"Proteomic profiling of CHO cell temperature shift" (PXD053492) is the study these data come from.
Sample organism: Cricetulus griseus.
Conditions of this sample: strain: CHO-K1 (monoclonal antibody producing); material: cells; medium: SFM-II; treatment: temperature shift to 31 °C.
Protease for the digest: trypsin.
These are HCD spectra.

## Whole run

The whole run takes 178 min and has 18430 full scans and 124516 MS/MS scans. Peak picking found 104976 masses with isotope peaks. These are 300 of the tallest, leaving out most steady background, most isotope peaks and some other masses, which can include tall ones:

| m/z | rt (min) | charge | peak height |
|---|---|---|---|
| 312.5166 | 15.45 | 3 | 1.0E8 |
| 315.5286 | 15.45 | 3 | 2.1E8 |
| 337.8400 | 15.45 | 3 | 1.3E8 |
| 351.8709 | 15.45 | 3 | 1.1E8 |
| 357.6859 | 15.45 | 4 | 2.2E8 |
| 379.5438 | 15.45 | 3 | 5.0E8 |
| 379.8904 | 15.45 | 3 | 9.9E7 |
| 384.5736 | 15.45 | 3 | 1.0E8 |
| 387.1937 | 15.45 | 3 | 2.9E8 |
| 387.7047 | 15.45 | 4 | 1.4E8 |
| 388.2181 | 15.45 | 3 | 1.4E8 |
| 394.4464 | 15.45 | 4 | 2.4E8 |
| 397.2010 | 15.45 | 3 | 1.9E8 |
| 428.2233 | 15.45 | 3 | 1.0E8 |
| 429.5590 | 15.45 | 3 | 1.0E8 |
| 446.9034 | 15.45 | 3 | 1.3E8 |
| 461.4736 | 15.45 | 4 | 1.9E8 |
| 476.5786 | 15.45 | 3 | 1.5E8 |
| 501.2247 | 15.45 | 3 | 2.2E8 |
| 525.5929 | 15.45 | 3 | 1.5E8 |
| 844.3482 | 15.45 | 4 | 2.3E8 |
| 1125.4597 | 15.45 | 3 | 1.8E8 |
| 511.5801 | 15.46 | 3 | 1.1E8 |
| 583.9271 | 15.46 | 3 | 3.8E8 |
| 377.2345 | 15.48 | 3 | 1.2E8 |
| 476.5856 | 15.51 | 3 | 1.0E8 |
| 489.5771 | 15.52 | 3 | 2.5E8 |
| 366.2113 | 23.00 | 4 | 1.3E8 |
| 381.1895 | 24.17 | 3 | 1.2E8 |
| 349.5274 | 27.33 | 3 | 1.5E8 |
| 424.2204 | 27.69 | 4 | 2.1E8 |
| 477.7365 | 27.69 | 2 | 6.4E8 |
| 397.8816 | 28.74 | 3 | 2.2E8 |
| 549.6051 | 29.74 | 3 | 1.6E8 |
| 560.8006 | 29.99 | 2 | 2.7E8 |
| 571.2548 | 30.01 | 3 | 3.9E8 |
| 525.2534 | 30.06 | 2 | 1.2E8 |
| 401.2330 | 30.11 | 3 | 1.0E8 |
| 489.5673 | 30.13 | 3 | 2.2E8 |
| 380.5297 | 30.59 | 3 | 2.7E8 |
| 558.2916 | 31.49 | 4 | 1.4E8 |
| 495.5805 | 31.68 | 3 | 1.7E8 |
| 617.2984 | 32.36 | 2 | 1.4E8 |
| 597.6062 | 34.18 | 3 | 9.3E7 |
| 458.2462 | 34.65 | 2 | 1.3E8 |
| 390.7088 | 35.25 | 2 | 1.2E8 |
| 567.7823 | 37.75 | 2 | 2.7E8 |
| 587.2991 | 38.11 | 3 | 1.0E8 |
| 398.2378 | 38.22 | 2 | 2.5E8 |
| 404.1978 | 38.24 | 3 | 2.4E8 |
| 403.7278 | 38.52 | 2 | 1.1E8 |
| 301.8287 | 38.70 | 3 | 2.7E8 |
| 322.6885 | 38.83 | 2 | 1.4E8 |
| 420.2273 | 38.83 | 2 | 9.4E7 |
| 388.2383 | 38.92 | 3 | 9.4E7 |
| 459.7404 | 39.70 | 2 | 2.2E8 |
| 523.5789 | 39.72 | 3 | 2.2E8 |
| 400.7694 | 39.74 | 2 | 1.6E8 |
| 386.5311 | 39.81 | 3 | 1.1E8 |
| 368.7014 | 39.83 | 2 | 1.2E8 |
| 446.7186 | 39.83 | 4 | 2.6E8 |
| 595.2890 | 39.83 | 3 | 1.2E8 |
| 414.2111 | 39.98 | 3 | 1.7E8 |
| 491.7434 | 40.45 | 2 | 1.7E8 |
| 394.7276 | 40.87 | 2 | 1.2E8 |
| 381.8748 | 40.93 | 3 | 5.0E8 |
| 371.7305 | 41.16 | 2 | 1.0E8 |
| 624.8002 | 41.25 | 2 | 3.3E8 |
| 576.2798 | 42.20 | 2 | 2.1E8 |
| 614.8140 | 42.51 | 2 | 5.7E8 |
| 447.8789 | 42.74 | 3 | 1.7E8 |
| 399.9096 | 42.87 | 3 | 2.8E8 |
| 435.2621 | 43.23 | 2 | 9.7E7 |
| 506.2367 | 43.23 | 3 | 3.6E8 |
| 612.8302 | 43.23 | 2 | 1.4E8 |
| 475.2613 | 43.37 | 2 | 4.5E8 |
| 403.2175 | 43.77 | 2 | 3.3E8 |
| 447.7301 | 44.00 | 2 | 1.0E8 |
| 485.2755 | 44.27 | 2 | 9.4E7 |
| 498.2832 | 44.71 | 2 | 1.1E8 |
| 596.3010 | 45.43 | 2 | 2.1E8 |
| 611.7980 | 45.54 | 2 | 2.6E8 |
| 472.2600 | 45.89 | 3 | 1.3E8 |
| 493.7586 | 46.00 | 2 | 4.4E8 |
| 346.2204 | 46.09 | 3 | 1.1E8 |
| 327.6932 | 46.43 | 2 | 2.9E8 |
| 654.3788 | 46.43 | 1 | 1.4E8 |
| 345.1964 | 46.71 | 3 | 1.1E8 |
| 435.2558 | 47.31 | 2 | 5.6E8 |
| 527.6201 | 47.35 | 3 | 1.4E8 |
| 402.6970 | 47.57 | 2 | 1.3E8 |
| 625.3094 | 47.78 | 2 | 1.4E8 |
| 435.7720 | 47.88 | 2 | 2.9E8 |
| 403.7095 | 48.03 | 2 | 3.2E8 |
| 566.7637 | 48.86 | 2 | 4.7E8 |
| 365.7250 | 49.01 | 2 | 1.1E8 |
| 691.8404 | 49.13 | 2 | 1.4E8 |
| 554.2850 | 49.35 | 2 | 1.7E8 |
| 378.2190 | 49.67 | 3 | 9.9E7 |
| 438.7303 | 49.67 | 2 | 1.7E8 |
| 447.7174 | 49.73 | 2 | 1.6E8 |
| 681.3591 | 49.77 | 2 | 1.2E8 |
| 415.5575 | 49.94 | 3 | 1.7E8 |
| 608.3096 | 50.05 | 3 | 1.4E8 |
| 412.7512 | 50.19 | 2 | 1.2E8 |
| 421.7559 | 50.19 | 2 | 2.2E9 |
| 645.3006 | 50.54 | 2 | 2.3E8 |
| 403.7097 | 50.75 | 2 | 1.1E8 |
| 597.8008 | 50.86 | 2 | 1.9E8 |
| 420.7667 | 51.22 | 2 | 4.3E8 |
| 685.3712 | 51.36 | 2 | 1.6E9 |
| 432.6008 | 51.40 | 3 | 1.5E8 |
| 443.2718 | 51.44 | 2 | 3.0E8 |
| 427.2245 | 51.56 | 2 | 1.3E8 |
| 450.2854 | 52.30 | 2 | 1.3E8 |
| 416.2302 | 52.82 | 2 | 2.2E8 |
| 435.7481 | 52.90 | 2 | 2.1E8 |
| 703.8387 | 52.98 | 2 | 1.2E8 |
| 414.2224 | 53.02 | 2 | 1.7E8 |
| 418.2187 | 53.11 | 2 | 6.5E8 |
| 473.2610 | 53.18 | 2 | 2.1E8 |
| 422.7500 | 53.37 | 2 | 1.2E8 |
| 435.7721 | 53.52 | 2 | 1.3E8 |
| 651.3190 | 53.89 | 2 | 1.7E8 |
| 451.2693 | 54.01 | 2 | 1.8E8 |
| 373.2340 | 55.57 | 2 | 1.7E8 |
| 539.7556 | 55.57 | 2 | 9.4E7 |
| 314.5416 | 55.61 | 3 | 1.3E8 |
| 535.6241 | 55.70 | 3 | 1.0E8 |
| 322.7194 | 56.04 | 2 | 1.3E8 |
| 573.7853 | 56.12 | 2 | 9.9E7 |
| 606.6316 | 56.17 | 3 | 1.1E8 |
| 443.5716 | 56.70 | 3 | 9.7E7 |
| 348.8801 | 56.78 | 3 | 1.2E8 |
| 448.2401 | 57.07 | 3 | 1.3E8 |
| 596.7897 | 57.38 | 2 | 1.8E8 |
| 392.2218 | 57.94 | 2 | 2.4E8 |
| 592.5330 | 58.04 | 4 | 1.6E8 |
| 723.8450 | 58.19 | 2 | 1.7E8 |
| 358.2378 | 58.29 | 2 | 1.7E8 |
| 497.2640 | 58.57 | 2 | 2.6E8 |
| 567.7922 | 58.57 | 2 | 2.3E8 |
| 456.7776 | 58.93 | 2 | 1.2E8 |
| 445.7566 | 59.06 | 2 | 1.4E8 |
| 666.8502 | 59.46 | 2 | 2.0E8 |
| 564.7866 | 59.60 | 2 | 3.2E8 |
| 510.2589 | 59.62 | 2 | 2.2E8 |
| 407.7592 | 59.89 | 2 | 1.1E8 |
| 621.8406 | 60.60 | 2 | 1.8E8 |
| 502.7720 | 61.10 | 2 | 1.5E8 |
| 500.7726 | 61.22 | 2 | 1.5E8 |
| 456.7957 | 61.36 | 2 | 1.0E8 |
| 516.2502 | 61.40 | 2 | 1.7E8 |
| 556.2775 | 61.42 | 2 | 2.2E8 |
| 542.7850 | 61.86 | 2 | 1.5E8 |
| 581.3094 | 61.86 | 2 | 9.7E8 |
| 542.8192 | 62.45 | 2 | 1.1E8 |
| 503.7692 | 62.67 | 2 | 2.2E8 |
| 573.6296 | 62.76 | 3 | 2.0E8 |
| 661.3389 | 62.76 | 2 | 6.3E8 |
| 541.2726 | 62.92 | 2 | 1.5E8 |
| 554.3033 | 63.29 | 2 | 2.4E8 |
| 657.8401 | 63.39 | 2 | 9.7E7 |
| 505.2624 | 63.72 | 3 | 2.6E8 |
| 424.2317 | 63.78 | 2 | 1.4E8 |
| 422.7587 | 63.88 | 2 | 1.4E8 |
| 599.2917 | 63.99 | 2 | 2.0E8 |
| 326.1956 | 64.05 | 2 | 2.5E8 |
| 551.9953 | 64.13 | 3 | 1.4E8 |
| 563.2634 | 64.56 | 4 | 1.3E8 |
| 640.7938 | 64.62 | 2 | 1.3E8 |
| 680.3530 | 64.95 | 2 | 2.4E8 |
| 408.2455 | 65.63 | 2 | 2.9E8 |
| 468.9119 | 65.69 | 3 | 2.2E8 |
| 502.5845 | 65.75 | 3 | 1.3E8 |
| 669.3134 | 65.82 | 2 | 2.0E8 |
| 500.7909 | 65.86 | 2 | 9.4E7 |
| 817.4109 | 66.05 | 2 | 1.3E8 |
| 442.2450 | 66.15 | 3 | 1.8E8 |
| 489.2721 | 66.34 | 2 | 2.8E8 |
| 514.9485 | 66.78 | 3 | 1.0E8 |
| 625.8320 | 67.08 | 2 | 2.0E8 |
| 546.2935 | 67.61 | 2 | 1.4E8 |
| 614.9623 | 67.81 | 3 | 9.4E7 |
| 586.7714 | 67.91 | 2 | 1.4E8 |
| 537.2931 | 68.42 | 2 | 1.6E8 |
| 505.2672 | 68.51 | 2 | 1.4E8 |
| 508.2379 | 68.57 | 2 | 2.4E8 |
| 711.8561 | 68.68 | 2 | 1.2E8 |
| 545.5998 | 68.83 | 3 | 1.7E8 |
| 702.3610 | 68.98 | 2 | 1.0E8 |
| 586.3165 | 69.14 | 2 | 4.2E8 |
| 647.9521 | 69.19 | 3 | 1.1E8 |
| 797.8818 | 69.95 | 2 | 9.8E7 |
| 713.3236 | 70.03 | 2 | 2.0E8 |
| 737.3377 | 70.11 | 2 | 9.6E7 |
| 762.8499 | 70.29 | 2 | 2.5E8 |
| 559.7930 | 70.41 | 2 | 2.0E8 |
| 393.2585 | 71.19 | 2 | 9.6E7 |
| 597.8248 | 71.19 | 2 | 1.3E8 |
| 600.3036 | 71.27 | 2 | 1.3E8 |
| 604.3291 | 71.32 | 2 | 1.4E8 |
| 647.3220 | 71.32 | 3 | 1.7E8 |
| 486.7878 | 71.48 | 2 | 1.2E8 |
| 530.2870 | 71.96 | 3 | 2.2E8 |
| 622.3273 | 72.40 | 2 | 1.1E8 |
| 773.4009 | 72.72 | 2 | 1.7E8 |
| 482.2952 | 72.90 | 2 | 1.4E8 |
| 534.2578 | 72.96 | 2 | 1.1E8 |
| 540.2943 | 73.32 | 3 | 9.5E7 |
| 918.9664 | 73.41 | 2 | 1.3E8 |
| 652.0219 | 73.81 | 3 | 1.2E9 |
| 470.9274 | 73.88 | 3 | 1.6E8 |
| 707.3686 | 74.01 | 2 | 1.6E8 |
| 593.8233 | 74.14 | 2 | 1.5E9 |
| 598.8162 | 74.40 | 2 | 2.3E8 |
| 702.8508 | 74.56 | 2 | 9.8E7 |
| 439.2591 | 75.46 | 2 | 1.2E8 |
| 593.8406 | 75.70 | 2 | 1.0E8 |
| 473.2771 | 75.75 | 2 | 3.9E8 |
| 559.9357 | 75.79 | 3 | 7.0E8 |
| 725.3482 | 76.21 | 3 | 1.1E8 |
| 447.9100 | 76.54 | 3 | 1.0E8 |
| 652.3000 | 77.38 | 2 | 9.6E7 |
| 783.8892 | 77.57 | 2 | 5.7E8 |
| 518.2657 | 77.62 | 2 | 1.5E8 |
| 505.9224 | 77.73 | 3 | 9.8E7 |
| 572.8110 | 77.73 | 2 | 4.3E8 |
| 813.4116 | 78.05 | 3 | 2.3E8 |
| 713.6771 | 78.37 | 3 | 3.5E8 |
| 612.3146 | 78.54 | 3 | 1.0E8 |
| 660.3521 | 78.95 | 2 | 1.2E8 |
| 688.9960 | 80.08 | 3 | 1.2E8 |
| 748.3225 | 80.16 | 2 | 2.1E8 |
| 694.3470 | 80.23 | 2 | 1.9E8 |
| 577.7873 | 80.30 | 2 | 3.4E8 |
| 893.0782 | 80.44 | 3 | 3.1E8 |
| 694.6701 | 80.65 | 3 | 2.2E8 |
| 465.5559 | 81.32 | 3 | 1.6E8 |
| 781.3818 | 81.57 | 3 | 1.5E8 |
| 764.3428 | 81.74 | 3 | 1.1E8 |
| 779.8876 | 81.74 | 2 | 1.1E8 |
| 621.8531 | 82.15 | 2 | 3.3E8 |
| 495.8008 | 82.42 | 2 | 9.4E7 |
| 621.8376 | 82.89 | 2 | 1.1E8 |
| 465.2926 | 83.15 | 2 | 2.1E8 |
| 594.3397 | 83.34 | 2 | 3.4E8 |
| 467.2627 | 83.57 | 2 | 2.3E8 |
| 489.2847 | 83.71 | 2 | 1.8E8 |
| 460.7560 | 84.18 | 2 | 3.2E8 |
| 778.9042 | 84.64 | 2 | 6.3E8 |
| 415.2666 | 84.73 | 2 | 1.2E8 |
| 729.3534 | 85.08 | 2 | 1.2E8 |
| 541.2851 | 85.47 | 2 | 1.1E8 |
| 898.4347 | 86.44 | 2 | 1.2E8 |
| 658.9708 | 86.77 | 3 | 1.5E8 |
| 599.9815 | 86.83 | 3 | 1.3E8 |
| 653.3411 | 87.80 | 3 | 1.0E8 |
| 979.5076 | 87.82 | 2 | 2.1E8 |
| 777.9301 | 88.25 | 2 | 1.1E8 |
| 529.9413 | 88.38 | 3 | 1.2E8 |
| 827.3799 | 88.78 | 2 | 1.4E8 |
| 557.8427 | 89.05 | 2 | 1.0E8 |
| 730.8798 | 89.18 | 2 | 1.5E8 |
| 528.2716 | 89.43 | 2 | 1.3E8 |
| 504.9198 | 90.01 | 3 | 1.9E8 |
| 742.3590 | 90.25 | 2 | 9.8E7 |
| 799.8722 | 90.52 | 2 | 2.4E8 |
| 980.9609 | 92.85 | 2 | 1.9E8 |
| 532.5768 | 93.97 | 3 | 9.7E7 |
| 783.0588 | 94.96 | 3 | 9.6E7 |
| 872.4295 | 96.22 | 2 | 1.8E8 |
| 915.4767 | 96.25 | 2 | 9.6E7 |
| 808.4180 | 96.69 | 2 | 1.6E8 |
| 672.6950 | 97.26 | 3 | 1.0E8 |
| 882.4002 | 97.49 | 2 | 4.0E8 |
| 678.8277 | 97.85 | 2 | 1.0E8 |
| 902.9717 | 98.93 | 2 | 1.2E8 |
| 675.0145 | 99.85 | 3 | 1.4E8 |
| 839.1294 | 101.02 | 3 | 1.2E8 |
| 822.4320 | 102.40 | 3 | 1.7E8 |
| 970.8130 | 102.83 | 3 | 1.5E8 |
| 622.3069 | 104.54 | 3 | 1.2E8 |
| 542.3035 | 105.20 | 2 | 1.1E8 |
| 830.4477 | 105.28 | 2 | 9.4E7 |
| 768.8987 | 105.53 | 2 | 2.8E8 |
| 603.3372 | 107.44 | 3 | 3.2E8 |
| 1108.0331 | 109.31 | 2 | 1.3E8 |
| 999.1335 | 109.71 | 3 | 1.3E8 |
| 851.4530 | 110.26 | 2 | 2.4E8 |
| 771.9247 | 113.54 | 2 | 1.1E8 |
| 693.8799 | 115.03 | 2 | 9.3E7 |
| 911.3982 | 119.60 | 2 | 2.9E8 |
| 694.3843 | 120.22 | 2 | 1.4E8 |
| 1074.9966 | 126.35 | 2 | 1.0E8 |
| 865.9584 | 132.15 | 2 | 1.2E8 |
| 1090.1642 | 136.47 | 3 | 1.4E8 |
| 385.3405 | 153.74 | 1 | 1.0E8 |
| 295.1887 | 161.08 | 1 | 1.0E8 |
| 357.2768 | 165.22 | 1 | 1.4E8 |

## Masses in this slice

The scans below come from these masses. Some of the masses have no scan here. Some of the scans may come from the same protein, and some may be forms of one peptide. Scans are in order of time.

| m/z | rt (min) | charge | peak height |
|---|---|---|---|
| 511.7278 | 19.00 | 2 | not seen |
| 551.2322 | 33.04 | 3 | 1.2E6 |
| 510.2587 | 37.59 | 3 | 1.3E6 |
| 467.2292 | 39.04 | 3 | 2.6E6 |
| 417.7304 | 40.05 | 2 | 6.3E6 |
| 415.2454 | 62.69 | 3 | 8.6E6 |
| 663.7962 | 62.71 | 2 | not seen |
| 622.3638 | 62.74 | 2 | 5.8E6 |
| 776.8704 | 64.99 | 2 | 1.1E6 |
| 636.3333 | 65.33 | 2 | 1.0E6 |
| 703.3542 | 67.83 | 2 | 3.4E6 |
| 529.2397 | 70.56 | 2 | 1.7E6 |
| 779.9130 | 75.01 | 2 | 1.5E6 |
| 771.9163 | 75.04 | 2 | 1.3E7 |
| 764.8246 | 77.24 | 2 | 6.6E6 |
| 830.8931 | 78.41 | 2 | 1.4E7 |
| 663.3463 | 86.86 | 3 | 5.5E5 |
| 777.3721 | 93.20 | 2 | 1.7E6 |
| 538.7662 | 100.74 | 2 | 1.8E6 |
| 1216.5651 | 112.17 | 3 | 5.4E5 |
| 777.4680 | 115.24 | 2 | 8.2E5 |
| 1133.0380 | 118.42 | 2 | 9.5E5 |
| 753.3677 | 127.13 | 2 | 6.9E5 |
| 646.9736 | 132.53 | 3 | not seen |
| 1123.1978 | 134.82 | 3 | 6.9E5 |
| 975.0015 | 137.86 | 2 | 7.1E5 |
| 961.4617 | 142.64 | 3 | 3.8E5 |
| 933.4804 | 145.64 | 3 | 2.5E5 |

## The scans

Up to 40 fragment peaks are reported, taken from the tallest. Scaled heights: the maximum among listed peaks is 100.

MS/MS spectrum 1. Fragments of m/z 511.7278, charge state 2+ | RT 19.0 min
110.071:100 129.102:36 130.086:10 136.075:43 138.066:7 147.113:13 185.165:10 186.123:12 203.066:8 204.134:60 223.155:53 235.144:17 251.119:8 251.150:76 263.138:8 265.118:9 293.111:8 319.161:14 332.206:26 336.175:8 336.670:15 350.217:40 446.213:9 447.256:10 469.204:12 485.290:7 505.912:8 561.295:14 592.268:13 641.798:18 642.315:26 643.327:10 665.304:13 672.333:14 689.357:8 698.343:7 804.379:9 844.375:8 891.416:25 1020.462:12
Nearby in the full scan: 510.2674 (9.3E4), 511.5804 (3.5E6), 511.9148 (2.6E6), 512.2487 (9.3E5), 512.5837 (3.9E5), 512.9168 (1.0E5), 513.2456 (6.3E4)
Identified fragments: y1 +K = 147.113; y2 +G = 204.134; b2 +HL = 251.150; y1-H2O = 129.102; y1-NH3 = 130.086; y2-H2O = 186.123; a2 = 223.155; immonium H = 110.071
Best match: HLC(cam)TFC(cam)GK (confidence 50%)
Source protein: Transcription factor Ovo-like 2 isoform X2 (Ovol2, A0A9J7G5I0), if the peptide is right
Apparently also in the isolation window: HLVYESDQNKDGK, 3+, precursor 511.58. Ions: y3 = 319.161; b3 = 350.217; y4 = 447.256; y6 = 689.357; y8 = 891.416; y9 = 1020.462

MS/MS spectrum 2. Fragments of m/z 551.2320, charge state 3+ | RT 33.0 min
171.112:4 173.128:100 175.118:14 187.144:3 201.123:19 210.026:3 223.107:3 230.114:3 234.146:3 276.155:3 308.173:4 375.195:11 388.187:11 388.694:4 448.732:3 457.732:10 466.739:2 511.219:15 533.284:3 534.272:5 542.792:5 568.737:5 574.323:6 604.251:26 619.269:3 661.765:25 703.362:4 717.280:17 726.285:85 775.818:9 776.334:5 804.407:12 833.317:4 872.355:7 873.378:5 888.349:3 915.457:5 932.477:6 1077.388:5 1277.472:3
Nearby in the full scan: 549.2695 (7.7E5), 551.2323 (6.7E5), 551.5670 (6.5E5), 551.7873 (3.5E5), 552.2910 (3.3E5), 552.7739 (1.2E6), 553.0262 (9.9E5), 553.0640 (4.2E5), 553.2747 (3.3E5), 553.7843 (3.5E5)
Identified fragments: y1 +R = 175.118; y3 +AE = 375.195; y5 +ED = 619.269; y6++ +R = 388.187; y8++ +MD = 511.219; y9++ +D = 568.737; y10++ +A = 604.251; y11++ +D = 661.765; y12++ +E = 726.285; y13++ +V = 775.818; b2 +TV = 201.123; y12-H2O++ = 717.280; a2 = 173.128
Best match: TVEDADMDREDAER (confidence 99%)
Source protein: Anaphase-promoting complex subunit 5 (I79_004289, G3H244)

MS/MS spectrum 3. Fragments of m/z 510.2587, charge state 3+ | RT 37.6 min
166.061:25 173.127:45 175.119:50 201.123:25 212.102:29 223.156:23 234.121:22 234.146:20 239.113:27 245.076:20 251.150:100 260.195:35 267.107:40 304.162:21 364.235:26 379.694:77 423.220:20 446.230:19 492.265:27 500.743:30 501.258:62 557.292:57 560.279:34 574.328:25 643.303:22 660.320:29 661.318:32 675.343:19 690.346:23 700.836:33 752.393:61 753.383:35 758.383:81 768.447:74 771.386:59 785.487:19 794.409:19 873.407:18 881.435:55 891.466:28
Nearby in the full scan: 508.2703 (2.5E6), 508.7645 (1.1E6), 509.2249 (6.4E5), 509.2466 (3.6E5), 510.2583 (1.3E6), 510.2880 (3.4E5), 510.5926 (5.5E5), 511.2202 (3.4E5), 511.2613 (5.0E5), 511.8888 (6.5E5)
Identified fragments: y3 +FEK = 423.220; y4 +H = 560.279; y6 +PT = 758.383; y6++ = 379.694; y7 +D = 873.407; y12++ = 700.836; b5 = 557.292; b7 +VD = 771.386; y11-H2O++ = 643.303; b7-H2O = 753.383
Best match: KPTTEVDPTHFEK (confidence 99%)
Source protein: Tyrosine-protein kinase (Jak1, A0A8C2LLJ5)

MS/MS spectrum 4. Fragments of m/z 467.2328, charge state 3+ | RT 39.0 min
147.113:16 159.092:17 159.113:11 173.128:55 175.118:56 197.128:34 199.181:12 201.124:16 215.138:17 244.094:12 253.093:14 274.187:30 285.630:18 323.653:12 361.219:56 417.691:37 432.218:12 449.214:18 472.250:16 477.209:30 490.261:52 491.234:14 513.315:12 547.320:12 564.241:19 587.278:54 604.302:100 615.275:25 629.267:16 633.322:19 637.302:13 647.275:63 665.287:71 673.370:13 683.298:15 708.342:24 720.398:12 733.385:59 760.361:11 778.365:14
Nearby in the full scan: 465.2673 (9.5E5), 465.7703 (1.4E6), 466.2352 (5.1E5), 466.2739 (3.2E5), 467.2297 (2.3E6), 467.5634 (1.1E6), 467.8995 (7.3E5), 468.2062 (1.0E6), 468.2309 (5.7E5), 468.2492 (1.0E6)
Identified fragments: y1 +R = 175.118; y2 +V = 274.187; y3 +S = 361.219; y4 +E = 490.261; y5 +N = 604.302; b6 = 683.298; y4-H2O = 472.250; y5-NH3 = 587.278; b4-H2O = 477.209; b5-H2O = 564.241; b6-H2O = 665.287; b7-H2O = 778.365; a2 = 215.138; int(NE) = 244.094; int(DH) = 253.093
Best match: ELDHSTLNESVR (confidence 90%)
Source protein: Protein YIPF (H671_xg20401, A0A061HXZ7)

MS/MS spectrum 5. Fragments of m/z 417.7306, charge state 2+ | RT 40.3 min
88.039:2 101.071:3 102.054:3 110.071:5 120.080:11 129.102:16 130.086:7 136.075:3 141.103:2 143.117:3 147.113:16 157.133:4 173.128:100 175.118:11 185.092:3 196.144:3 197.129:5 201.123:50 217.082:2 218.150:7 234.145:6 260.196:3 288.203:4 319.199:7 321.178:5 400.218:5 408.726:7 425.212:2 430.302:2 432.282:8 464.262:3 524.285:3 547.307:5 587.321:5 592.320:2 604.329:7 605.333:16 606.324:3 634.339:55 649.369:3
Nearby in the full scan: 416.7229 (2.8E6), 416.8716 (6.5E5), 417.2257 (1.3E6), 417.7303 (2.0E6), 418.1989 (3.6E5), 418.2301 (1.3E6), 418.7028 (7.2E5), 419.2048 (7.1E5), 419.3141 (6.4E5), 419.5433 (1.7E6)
Identified fragments: y1 +K = 147.113; y2 +A = 218.150; y3 +T = 319.199; y4 +I = 432.282; y5 +D = 547.307; y6 +S = 634.339; b2 +SL = 201.123; y1-H2O = 129.102; y1-NH3 = 130.086; a2 = 173.128; precursor-H2O++ = 408.726; immonium D = 88.039
Best match: SLSDITAK (confidence 99%)
Source protein: ATP synthase peripheral stalk subunit OSCP, mitochondrial (Atp5po, A0A9J7FYF9)

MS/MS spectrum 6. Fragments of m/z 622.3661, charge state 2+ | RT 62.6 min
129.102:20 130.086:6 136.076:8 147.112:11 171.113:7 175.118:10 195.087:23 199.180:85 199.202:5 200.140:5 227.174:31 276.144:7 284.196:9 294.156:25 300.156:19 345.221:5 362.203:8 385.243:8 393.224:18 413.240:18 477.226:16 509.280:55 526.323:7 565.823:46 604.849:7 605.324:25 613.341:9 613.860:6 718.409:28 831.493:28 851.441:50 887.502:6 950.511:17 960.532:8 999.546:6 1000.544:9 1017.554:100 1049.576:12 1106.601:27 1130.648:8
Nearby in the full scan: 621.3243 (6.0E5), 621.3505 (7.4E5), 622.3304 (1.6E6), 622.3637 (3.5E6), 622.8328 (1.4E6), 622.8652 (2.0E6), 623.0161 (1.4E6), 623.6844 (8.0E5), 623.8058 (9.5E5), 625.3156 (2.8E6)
Identified fragments: y1 +K = 147.112; y3 +NT = 362.203; y4 +D = 477.226; y5 +K = 605.324; y6 +L = 718.409; y7 +L = 831.493; y8 +E = 960.532; y9 +G = 1017.554; y9++ = 509.280; y10 +L = 1130.648; y10++ = 565.823; b2 +LL = 227.174; b3 +G = 284.196; b4 +E = 413.240; b5 +L = 526.323; y1-H2O = 129.102; y1-NH3 = 130.086; y9-H2O = 999.546; a2 = 199.180; a4 = 385.243; int(LG) = 171.113; int(LGE) = 300.156
Best match: LLGELLKDNTK (confidence 99%)
Source protein: Transaldolase (TALDO1, Q8VI73)

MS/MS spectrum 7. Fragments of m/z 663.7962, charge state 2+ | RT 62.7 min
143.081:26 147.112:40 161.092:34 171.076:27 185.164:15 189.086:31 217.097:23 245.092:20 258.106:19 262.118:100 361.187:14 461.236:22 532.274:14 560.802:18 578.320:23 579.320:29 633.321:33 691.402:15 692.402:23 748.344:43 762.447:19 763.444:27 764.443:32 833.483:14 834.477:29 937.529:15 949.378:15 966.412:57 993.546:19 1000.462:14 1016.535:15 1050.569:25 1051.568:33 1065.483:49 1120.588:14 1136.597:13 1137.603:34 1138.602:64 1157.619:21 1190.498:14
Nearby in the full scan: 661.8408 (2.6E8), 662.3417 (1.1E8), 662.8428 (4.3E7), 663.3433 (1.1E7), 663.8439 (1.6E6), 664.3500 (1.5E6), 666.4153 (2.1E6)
Identified fragments: -
Best match: no peptide assigned

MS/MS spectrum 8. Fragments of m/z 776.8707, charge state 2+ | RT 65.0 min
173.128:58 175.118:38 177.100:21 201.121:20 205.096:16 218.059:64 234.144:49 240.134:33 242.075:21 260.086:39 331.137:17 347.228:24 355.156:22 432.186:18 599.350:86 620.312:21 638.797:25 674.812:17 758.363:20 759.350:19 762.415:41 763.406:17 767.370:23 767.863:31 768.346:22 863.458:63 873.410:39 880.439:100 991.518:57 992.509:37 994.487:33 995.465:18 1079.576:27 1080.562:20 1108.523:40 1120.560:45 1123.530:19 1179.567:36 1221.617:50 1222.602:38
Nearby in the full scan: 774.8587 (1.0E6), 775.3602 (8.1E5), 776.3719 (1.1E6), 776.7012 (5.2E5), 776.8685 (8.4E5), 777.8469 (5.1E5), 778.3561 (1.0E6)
Identified fragments: y1 +R = 175.118; y5 = 599.350; y6 +Y = 762.415; y7 +T = 863.458; y8 +Q = 991.518; y9 +E = 1120.560; y10 +T = 1221.617; b2 +GC(cam) = 218.059; b4 +LT = 432.186; precursor-H2O++ = 767.370; precursor-NH3++ = 767.863
Best match: GC(cam)LTEQTYPEVVR selected as M+1 (confidence 90%)
Source protein: Serine/threonine-protein phosphatase 2A 56 kDa regulatory subunit (Ppp2r5e, G3H4Y5)

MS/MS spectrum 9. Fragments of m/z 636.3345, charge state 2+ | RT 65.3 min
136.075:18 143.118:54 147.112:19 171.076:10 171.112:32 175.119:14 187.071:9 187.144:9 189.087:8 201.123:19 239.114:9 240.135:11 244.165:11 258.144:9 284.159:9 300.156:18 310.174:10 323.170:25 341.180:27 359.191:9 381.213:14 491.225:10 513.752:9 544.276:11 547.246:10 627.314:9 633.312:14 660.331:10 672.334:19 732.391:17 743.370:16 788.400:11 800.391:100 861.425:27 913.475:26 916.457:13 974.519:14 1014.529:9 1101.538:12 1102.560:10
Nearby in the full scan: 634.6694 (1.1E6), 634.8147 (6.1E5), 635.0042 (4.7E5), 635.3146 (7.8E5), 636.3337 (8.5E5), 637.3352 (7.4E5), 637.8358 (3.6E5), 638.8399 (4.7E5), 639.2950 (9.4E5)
Identified fragments: y1 +K = 147.112; y2 +Y = 310.174; y3 +A = 381.213; y4 +Y = 544.276; y6 +GA = 672.334; y7 +A = 743.370; y8 +G = 800.391; y9 +I = 913.475; y10 +T = 1014.529; b2 +GL = 171.112; b3 +S = 258.144; b4 +T = 359.191; b3-H2O = 240.135; b4-H2O = 341.180; a2 = 143.118; int(ST-H2O) = 171.076; int(ST) = 189.087; int(LS) = 201.123; immonium Y = 136.075
Best match: GLSTIGAGAYAYK (confidence 99%)
Source protein: Apoptosis-inducing factor 1, mitochondrial (H671_xg19977, A0A061HZ30)

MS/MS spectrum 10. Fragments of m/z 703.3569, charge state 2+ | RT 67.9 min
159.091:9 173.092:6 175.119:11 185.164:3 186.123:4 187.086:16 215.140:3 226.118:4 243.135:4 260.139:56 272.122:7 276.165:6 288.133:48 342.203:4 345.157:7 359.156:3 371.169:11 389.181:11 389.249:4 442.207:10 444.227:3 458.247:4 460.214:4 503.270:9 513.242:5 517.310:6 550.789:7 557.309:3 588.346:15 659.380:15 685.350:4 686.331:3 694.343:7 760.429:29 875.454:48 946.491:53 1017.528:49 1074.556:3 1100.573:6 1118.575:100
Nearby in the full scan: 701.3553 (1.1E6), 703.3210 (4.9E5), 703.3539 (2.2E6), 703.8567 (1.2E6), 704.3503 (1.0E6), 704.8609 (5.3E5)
Identified fragments: y1 +R = 175.119; y2 +T = 276.165; y3 +I = 389.249; y4 +Q = 517.310; y5 +A = 588.346; y6 +A = 659.380; y7 +T = 760.429; y8 +D = 875.454; y9 +A = 946.491; y10 +A = 1017.528; y11 +T = 1118.575; b2 +TW = 288.133; b3 +T = 389.181; b4 +A = 460.214; y11-H2O = 1100.573; y11-H2O++ = 550.789; b3-H2O = 371.169; b4-H2O = 442.207; b5-H2O = 513.242; a2 = 260.139; precursor-H2O++ = 694.343; int(TA) = 173.092; int(IT) = 215.140; int(TAAD) = 359.156; immonium W = 159.091
Best match: TWTAADTAAQITR (confidence 99%)
Source protein: Ig-like domain-containing protein (A0A8C2QKK7)

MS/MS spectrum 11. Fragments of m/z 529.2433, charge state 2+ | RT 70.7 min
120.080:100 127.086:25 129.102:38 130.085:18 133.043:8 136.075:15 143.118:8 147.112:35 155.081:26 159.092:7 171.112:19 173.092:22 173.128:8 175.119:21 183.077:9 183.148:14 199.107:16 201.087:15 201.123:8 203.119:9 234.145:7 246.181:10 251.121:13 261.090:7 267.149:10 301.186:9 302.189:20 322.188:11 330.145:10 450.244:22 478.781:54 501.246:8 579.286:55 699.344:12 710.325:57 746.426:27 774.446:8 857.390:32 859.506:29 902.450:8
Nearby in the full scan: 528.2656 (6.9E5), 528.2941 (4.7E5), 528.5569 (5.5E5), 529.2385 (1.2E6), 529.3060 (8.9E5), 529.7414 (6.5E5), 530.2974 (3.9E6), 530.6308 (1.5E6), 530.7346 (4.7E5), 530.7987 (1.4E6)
Identified fragments: y1 +R = 175.119; y2 +F = 322.188; y3 +Q = 450.244; y4 +E = 579.286; y5 +M = 710.325; y6 +F = 857.390; b2 +EA = 201.087; b2-H2O = 183.077; b3-H2O = 330.145; a2 = 173.092; int(ME) = 261.090; immonium F = 120.080
Best match: EAFMEQFR (confidence 90%)
Source protein: Tubulin gamma chain (Tubg1, G3HLY0)

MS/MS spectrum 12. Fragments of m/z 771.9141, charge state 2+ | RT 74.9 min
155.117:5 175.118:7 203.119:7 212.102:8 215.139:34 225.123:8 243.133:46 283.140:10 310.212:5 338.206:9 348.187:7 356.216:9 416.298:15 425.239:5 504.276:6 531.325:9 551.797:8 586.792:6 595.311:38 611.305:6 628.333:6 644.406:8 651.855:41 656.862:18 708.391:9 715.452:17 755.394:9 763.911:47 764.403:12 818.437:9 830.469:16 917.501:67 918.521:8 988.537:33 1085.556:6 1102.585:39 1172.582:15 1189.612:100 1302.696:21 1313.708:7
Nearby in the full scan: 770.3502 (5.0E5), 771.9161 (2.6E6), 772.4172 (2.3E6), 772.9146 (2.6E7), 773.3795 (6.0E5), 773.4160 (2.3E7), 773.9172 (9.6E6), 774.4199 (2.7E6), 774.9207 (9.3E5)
Identified fragments: y4 = 348.187; y6 +GV = 504.276; y9 +QSV = 818.437; y10 +V = 917.501; y14++ = 656.862; a2 = 203.119
Best match: VMPNAIVQSVGVSGGK (confidence 85%)
Source protein: Apoptosis-inducing factor 1, mitochondrial (H671_xg19977, A0A061HZ30)

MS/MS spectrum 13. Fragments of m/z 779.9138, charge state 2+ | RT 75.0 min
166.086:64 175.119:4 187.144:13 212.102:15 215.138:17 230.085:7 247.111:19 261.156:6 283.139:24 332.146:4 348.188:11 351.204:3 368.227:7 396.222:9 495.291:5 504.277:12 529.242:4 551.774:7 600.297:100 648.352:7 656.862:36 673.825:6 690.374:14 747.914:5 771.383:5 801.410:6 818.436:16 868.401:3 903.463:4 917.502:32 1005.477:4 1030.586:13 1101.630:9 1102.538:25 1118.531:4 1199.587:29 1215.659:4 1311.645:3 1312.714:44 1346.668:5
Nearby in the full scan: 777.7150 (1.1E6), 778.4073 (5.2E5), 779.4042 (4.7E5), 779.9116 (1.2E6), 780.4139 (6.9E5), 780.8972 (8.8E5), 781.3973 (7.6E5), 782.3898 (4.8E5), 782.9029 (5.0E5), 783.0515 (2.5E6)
Against scan 12, this peptide measures about 16.00 Da heavier. The peaks in common include scan 12's y4, y6, y9, y10 and y14++.
Identified fragments: y3 +GGK = 261.156; y4 +S = 348.188; y6 +GV = 504.277; y8 +SV = 690.374; y9 +Q = 818.436; y10 +V = 917.502; y11 +I = 1030.586; y12 +A = 1101.630; y13 +N = 1215.659; y14 +P = 1312.714; y14++ = 656.862; b2 +VM(ox) = 247.111; b5 +PNA = 529.242; y9-NH3 = 801.410; y14-NH3++ = 648.352; precursor-CH4SO++ = 747.914; int(PNA) = 283.139; int(PNAI) = 396.222; int(PNAIV) = 495.291
Best match: VM(ox)PNAIVQSVGVSGGK (confidence 99%)
Source protein: Apoptosis-inducing factor 1, mitochondrial (H671_xg19977, A0A061HZ30)

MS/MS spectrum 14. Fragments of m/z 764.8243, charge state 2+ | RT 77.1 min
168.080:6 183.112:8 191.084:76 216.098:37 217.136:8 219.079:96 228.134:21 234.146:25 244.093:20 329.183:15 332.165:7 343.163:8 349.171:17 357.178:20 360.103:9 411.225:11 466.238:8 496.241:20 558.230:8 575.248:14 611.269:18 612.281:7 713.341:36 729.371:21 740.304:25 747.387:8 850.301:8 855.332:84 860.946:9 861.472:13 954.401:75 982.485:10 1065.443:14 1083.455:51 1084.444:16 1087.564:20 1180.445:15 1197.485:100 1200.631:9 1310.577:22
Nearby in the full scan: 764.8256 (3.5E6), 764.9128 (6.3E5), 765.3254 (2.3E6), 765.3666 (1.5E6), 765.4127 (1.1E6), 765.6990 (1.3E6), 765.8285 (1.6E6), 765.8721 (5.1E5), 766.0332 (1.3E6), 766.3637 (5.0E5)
Identified fragments: y2 +SK = 234.146; y3 +D = 349.171; y4 +F = 496.241; y5 +D = 611.269; y6 +E = 740.304; y7 +D = 855.332; y8 +V = 954.401; y9 +E = 1083.455; y10 +N = 1197.485; y11 +I = 1310.577; b2 +SM = 219.079; b3 +I = 332.165; b5 +NE = 575.248; y9-H2O = 1065.443; y10-NH3 = 1180.445; b5-NH3 = 558.230; a2 = 191.084; int(NE-CO) = 216.098; int(IN) = 228.134; int(NE) = 244.093; int(NEV) = 343.163; int(INE) = 357.178; int(DED) = 360.103
Best match: SMINEVDEDFDSK (confidence 99%)
Source protein: Chymotrypsin-C-like protein (H671_2g6339, A0A061IEE2)

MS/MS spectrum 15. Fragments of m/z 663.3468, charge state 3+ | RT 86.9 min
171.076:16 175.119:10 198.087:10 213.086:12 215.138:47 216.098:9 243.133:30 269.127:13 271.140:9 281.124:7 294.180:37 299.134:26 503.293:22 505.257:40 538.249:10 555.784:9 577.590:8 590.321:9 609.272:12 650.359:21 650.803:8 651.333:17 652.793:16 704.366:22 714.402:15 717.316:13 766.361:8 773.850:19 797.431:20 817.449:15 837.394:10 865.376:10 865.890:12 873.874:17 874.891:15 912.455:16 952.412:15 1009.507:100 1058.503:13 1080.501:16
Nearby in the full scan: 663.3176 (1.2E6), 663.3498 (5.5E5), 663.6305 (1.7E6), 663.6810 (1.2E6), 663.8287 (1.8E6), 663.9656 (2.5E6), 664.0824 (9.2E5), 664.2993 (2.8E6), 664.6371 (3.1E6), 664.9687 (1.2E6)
Identified fragments: y1 +R = 175.119; y4 +SQI = 503.293; y5 +S = 590.321; y6 +N = 704.366; y7 +L = 817.449; b10 = 1058.503
Best match: GSVEEEKIDAILNSSQIR (confidence 90%)
Source protein: Spermatogenesis-defective protein 39 homolog (Vipas39, G3H639)

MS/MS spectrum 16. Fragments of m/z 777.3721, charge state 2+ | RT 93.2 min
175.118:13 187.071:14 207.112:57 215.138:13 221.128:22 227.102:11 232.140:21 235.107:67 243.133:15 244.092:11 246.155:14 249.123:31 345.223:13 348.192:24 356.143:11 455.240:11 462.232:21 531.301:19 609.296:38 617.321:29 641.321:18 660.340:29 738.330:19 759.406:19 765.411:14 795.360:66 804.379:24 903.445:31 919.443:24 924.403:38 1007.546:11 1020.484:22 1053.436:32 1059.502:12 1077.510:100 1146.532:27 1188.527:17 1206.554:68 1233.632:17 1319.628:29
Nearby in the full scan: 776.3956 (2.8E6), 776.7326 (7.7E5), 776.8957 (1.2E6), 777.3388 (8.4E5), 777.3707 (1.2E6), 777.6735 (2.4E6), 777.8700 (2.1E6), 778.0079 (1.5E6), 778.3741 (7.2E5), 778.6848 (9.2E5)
Identified fragments: y1 +R = 175.118; y2 +G = 232.140; y3 +L = 345.223; y4 +W = 531.301; y5 +E = 660.340; y6 +V = 759.406; y7 +C(cam) = 919.443; y8 +T = 1020.484; y9 +G = 1077.510; y10 +E = 1206.554; y11 +L = 1319.628; b2 +AY = 235.107; b3 +L = 348.192; y9-H2O = 1059.502; y10-H2O = 1188.527; a2 = 207.112; int(EG) = 187.071; int(LE-CO) = 215.138; int(LE) = 243.133
Best match: AYLEGTC(cam)VEWLGR (confidence 99%)
Source protein: Ig-like domain-containing protein (A0A8C2QKK7)
Apparently also in the isolation window: AFVHWYVGEGMEEGEFSEAR, 3+, precursor 777.34. Ions: y2 = 246.155; b4 = 455.240; y4 = 462.232; y5 = 609.296; b5 = 641.321; y7 = 795.360; b6 = 804.379; b7 = 903.445; y8 = 924.403; b10 = 1146.532

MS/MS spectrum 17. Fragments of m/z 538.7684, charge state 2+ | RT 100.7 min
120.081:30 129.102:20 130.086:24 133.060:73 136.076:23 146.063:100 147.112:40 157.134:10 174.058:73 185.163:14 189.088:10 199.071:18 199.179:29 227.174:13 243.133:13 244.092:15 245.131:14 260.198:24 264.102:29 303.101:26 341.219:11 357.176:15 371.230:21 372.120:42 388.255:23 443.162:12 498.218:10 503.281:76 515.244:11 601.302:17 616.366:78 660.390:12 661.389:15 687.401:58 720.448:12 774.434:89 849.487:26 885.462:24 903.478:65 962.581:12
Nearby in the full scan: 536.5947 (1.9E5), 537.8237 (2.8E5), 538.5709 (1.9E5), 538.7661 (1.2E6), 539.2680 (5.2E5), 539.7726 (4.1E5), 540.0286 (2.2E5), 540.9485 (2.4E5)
Identified fragments: y1 +K = 147.112; y2 +L = 260.198; y3 +Q = 388.255; y4 +D = 503.281; y5 +L = 616.366; y6 +A = 687.401; y7 +S = 774.434; y8 +E = 903.478; b1 +(ac)-M = 174.058; b2 +E = 303.101; y1-H2O = 129.102; y1-NH3 = 130.086; y3-NH3 = 371.230; y8-H2O = 885.462; b3-H2O = 372.120; b4-H2O = 443.162; a1 = 146.063; int(DQ) = 244.092; int(LDQ) = 357.176
Best match: (ac)-MESALDQLK (confidence 99%)
Source protein: Transaldolase (TALDO1, Q8VI73)

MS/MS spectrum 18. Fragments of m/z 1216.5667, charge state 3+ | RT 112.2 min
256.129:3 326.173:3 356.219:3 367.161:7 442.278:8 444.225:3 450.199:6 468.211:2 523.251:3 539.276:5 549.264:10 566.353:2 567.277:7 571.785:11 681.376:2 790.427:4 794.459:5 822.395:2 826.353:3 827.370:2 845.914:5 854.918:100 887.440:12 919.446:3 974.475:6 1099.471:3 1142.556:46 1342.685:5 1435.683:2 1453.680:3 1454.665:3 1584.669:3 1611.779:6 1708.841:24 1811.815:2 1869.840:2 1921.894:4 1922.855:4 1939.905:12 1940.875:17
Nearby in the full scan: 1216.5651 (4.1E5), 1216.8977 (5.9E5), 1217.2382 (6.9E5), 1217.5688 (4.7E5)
Identified fragments: y4 = 442.278; y8 = 887.440; y8++ = 444.225; y9 +S = 974.475; y10++ +A = 523.251; y11 +P = 1142.556; y11++ = 571.785; y13 +TV = 1342.685; y16 +PGD = 1611.779; y17 +P = 1708.841; y17++ = 854.918; b3 +LLE = 356.219; b5 +PL = 566.353; b6 +D = 681.376; b7 +L = 794.459; b14 = 1453.680; b18 = 1811.815; b20 +GA = 1939.905; y17-H2O++ = 845.914; b14-H2O = 1435.683; b20-H2O = 1921.894; int(PAS) = 256.129; int(PLD) = 326.173; int(PPGD) = 367.161; int(PPGDT) = 468.211; int(PPGDTV) = 567.277
Best match: LLEPLDLGGGDEDESEAAGAPPGDTVPASPC(cam)STPLGR (confidence 90%)
Source protein: Superkiller complex protein 2 (Skiv2l, A0A9J7H9J6)

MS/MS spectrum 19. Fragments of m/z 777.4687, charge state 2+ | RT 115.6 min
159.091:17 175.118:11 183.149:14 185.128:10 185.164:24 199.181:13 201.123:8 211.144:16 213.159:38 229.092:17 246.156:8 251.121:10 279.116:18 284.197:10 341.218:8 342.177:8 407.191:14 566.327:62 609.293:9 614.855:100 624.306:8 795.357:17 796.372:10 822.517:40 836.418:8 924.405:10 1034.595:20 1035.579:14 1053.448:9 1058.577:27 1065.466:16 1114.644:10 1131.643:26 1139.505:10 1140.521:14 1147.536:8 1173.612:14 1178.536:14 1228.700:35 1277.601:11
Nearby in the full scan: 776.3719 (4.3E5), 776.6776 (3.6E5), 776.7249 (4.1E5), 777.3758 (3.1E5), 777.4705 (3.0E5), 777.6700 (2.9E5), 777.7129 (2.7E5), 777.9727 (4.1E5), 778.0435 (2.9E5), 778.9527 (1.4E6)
Identified fragments: y1 +R = 175.118; y7 = 822.517; y9 +PD = 1034.595; y10 +P = 1131.643; y10++ = 566.327; y11 +P = 1228.700; y11++ = 614.855; b2 +LV = 213.159; a2 = 185.164; int(LP-CO) = 183.149; int(LP) = 211.144; int(LNL) = 341.218; int(PPPD) = 407.191
Best match: LVLPPPDPLNLPLR (confidence 90%)
Source protein: Superkiller complex protein 2 (Skiv2l, A0A9J7H9J6)

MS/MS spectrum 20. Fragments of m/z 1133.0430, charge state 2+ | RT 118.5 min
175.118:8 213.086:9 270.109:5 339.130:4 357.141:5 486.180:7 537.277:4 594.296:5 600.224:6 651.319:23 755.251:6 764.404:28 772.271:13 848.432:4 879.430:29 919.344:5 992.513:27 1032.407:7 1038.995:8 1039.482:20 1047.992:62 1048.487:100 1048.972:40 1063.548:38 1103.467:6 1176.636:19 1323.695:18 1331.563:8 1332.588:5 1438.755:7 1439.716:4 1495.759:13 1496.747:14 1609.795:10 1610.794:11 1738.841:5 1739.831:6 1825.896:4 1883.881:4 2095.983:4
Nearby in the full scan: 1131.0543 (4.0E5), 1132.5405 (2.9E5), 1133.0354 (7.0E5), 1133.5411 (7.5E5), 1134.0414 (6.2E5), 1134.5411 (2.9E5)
Identified fragments: y1 +R = 175.118; y4 +TNF = 537.277; y5 +G = 594.296; y6 +G = 651.319; y7 +L = 764.404; y8 +D = 879.430; y9 +L = 992.513; y10 +A = 1063.548; y11 +L = 1176.636; y12 +F = 1323.695; y14 +GD = 1495.759; y15 +N = 1609.795; y16 +E = 1738.841; y20++ = 1047.992; y20-H2O++ = 1038.995; y20-NH3++ = 1039.482; int(PD) = 213.086; int(PDG) = 270.109; int(PDGS) = 357.141; int(PDGSE) = 486.180; int(PDGSEN) = 600.224; y20++ M+1 = 1048.487; y15 M+1 = 1610.794; y16 M+1 = 1739.831
Best match: GIPDGSENGDFLALDLGGTNFR (confidence 99%)
Source protein: hexokinase (I79_006054, G3H6T5)

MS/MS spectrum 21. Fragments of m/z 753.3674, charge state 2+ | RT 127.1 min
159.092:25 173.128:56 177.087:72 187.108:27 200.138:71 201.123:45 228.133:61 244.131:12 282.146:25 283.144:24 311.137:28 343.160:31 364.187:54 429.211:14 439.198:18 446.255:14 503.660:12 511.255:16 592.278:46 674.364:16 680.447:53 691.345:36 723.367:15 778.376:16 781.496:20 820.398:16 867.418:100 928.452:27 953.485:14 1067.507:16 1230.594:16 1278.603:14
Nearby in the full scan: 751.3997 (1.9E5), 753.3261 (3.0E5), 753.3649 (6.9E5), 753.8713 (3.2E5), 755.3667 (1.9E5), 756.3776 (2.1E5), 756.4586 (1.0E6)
Identified fragments: y2 +SA = 177.087; y8 = 867.418; b2 +SI = 201.123; b3 +Y = 364.187; b4 +F = 511.255; b9 = 1067.507; b10 +Y = 1230.594; a2 = 173.128; int(PPS) = 282.146; int(PPSF) = 429.211; int(YFQ) = 439.198; int(PPSFY) = 592.278; int(PPSFYV) = 691.345
Best match: SIYFQPPSFYVSA (confidence 99%)
Source protein: Apoptosis-inducing factor 1, mitochondrial (H671_xg19977, A0A061HZ30)

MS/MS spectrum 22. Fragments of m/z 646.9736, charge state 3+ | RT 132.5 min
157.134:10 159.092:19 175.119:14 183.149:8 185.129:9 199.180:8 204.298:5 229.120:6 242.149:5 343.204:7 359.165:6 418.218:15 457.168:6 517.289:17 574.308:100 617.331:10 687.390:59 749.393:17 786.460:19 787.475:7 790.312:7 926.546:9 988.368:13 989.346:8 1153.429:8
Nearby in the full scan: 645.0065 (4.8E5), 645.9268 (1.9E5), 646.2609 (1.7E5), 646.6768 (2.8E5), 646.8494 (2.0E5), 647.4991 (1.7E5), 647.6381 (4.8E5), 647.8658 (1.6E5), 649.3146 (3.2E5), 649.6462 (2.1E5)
Identified fragments: y1 +R = 175.119; y3 +WG = 418.218; y4 +V = 517.289; y5 +G = 574.308; y6 +L = 687.390; y7 +V = 786.460; b7 = 790.312; b10 +ESF = 1153.429; b9-H2O = 988.368; b9-NH3 = 989.346; int(DI) = 229.120; immonium W = 159.092
Best match: GTNEC(cam)DIESFVLGVWGR (confidence 90%)
Source protein: Tubulointerstitial nephritis antigen-like (Tinagl1, G3H1W4)

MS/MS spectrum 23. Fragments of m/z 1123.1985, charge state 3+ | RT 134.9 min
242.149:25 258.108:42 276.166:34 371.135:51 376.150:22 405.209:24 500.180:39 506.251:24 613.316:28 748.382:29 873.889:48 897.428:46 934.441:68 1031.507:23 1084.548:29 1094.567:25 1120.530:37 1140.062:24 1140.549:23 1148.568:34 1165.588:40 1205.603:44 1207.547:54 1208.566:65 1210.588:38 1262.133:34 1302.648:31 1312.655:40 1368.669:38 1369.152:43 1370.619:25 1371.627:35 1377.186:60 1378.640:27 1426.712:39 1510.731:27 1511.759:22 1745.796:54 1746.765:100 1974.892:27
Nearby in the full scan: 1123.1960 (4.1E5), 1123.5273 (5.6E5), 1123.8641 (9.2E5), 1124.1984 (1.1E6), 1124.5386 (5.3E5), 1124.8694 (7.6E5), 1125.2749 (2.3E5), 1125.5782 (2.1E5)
Identified fragments: y2 +TR = 276.166; y3 +E = 405.209; y4 +T = 506.251; y6 +EL = 748.382; y8 +GE = 934.441; y9 +W = 1120.530; y10 +S = 1207.547; y11 +Y = 1370.619; b3 +LGA = 242.149; b6 +LEE = 613.316; b12 = 1210.588; y24-H2O++ = 1369.152; int(PDY) = 376.150; y11 M+1 = 1371.627
Best match: LGALEEPDVTGQLADLPDYYSWGEELTETR (confidence 90%)
Source protein: Superkiller complex protein 2 (Skiv2l, A0A9J7H9J6)

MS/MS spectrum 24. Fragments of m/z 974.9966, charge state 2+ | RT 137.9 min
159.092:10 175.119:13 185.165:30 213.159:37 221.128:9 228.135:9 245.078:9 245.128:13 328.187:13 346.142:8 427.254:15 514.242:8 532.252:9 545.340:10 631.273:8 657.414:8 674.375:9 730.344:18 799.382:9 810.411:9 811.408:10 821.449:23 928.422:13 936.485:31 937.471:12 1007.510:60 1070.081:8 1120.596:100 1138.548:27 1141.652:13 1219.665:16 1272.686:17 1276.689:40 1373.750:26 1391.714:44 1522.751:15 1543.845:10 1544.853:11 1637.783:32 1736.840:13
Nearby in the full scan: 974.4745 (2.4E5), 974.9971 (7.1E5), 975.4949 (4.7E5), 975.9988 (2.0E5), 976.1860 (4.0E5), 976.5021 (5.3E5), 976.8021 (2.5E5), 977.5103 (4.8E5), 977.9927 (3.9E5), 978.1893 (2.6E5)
Identified fragments: y1 +R = 175.119; y5 = 545.340; y6 +E = 674.375; y7 +F = 821.449; y8 +D = 936.485; y9 +A = 1007.510; y10 +L = 1120.596; y11 +V = 1219.665; y12 +G = 1276.689; y13 +D = 1391.714; y14 +M = 1522.751; y15 +D = 1637.783; y16 +V = 1736.840; b2 +VL = 213.159; b4 +VD = 427.254; b7 +MDG = 730.344; b8-H2O = 811.408; a2 = 185.165; int(LVD) = 328.187; int(VDM) = 346.142
Best match: VLVDMDGVLADFESGLLR (confidence 99%)
Source protein: 5',3'-nucleotidase, cytosolic (A0A8C2N5T6)

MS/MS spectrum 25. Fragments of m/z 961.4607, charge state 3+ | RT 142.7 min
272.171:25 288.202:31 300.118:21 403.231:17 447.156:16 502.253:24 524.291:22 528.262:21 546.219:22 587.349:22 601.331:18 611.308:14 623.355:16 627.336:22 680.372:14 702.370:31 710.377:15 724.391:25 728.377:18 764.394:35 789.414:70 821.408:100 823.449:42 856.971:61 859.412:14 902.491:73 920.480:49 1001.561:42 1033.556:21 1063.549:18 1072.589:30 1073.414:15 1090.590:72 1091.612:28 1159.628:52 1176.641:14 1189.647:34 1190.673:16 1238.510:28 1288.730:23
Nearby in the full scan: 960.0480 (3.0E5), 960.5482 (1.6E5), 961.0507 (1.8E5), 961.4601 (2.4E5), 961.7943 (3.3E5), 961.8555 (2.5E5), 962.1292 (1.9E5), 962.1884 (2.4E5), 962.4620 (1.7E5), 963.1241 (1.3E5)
Identified fragments: y2 +LR = 288.202; y3 +D = 403.231; y5 +LA = 587.349; y6 +D = 702.370; y7 +S = 789.414; y8 +L = 902.491; y9 +V = 1001.561; y10 +A = 1072.589; y11 +S = 1159.628; y13++ +SI = 680.372; b5 = 502.253; b11 = 1238.510; b3-H2O = 300.118; b10-H2O = 1073.414
Best match: DTTLAEDESEFPSTSISAVLSDLADLR (confidence 90%)
Source protein: Exportin-1 (H671_1g3232, A0A061II77)
Apparently also in the isolation window: EVVEAVTIVETPPMVVVGIVGYVETPR, 3+, precursor 961.52. Ions: y2 = 272.171; b5 = 528.262; y5 = 601.331; b6 = 627.336; b7 = 728.377; y6 = 764.394; y7 = 821.408; y8 = 920.480; y10 = 1090.590; y11 = 1189.647; y12 = 1288.730

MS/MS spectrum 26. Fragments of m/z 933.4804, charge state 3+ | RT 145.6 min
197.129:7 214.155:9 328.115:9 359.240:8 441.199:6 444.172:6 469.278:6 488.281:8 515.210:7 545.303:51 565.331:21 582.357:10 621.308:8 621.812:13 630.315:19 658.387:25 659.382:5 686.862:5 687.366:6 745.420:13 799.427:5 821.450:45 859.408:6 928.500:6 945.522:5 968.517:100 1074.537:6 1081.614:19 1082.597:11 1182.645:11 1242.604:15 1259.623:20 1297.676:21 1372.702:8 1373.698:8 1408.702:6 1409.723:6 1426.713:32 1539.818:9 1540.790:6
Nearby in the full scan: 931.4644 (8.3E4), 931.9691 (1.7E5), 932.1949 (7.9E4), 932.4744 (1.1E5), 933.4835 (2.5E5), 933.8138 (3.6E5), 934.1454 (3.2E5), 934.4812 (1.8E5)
Identified fragments: y3 +ALR = 359.240; y4 +E = 488.281; y5 +G = 545.303; y6 +L = 658.387; y7 +Y = 821.450; y8 +F = 968.517; y9 +I = 1081.614; y10 +T = 1182.645; y11 +D = 1297.676; y12 +E = 1426.713; y13 +I = 1539.818; b4 = 469.278; b5 +L = 582.357; b6 +Y = 745.420; b9 +AEE = 1074.537; b11 +NA = 1259.623; b12 +I = 1372.702; y12-H2O = 1408.702; b5-NH3 = 565.331; b7-NH3 = 799.427; b11-NH3 = 1242.604; a2 = 214.155; int(AEEN) = 444.172; b12 M+1 = 1373.698
Best match: QILNLYAEENAIEDTIFYLGEALR (confidence 99%)
Source protein: Tumor susceptibility gene 101 protein isoform X2 (Tsg101, A0A9J7JLC0)

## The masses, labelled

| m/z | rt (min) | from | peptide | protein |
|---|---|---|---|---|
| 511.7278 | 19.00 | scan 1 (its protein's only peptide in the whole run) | HLC(cam)TFC(cam)GK (uncertain) | Ovol2, if the peptide is right (rests on one peptide) |
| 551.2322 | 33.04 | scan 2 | TVEDADMDREDAER | Anaphase-promoting complex subunit 5 (G3H244) |
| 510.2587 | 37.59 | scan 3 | KPTTEVDPTHFEK | Jak1 |
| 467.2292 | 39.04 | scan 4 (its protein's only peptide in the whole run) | ELDHSTLNESVR | Protein YIPF (A0A061HXZ7) (rests on one peptide) |
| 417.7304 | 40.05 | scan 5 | SLSDITAK | Atp5po |
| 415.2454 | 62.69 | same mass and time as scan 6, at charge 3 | LLGELLKDNTK | TALDO1 |
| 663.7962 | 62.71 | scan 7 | unassigned | - |
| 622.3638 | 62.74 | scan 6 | LLGELLKDNTK | TALDO1 |
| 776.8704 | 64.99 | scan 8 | GC(cam)LTEQTYPEVVR selected as M+1 | Ppp2r5e |
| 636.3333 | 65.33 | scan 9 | GLSTIGAGAYAYK | Apoptosis-inducing factor 1, mitochondrial (A0A061HZ30) |
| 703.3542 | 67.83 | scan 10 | TWTAADTAAQITR | Ig-like domain-containing protein (A0A8C2QKK7) |
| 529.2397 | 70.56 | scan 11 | EAFMEQFR | Tubg1 |
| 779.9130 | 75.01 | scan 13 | VM(ox)PNAIVQSVGVSGGK | Apoptosis-inducing factor 1, mitochondrial (A0A061HZ30) |
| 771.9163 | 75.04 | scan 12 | VMPNAIVQSVGVSGGK | Apoptosis-inducing factor 1, mitochondrial (A0A061HZ30) |
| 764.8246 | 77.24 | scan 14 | SMINEVDEDFDSK | Chymotrypsin-C-like protein (A0A061IEE2) |
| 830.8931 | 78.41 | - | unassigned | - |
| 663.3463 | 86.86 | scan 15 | GSVEEEKIDAILNSSQIR | Vipas39 |
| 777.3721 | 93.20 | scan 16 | AYLEGTC(cam)VEWLGR | Ig-like domain-containing protein (A0A8C2QKK7) |
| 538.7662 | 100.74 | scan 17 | (ac)-MESALDQLK | TALDO1 |
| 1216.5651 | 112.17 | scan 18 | LLEPLDLGGGDEDESEAAGAPPGDTVPASPC(cam)STPLGR | Skiv2l |
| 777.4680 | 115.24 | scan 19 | LVLPPPDPLNLPLR | Skiv2l |
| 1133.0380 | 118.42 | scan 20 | GIPDGSENGDFLALDLGGTNFR | hexokinase (G3H6T5) |
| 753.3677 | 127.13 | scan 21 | SIYFQPPSFYVSA | Apoptosis-inducing factor 1, mitochondrial (A0A061HZ30) |
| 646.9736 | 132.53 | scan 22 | GTNEC(cam)DIESFVLGVWGR | Tinagl1 |
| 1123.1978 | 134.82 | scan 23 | LGALEEPDVTGQLADLPDYYSWGEELTETR | Skiv2l |
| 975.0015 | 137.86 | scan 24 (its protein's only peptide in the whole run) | VLVDMDGVLADFESGLLR | 5',3'-nucleotidase, cytosolic (A0A8C2N5T6) (rests on one peptide) |
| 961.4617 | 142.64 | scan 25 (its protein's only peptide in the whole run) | DTTLAEDESEFPSTSISAVLSDLADLR | Exportin-1 (A0A061II77) (rests on one peptide) |
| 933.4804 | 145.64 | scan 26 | QILNLYAEENAIEDTIFYLGEALR | Tsg101 |

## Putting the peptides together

- Scans 6 and 17: 2 peptides of Transaldolase (TALDO1, Q8VI73). These scans cover residues 11-19 and 259-269 of its 337 residues.
- Scans 9, 12, 13 and 21: 3 peptides of Apoptosis-inducing factor 1, mitochondrial (H671_xg19977, A0A061HZ30). These scans cover residues 94-106, 222-234 and 383-398 of its 633 residues.
- Scans 10 and 16: 2 peptides of Ig-like domain-containing protein (A0A8C2QKK7). These scans cover residues 156-168 and 182-194 of its 379 residues.
- Scans 18, 19 and 23: 3 peptides of Superkiller complex protein 2 (Skiv2l, A0A9J7H9J6). These scans cover residues 7-20, 214-250 and 799-828 of its 1253 residues.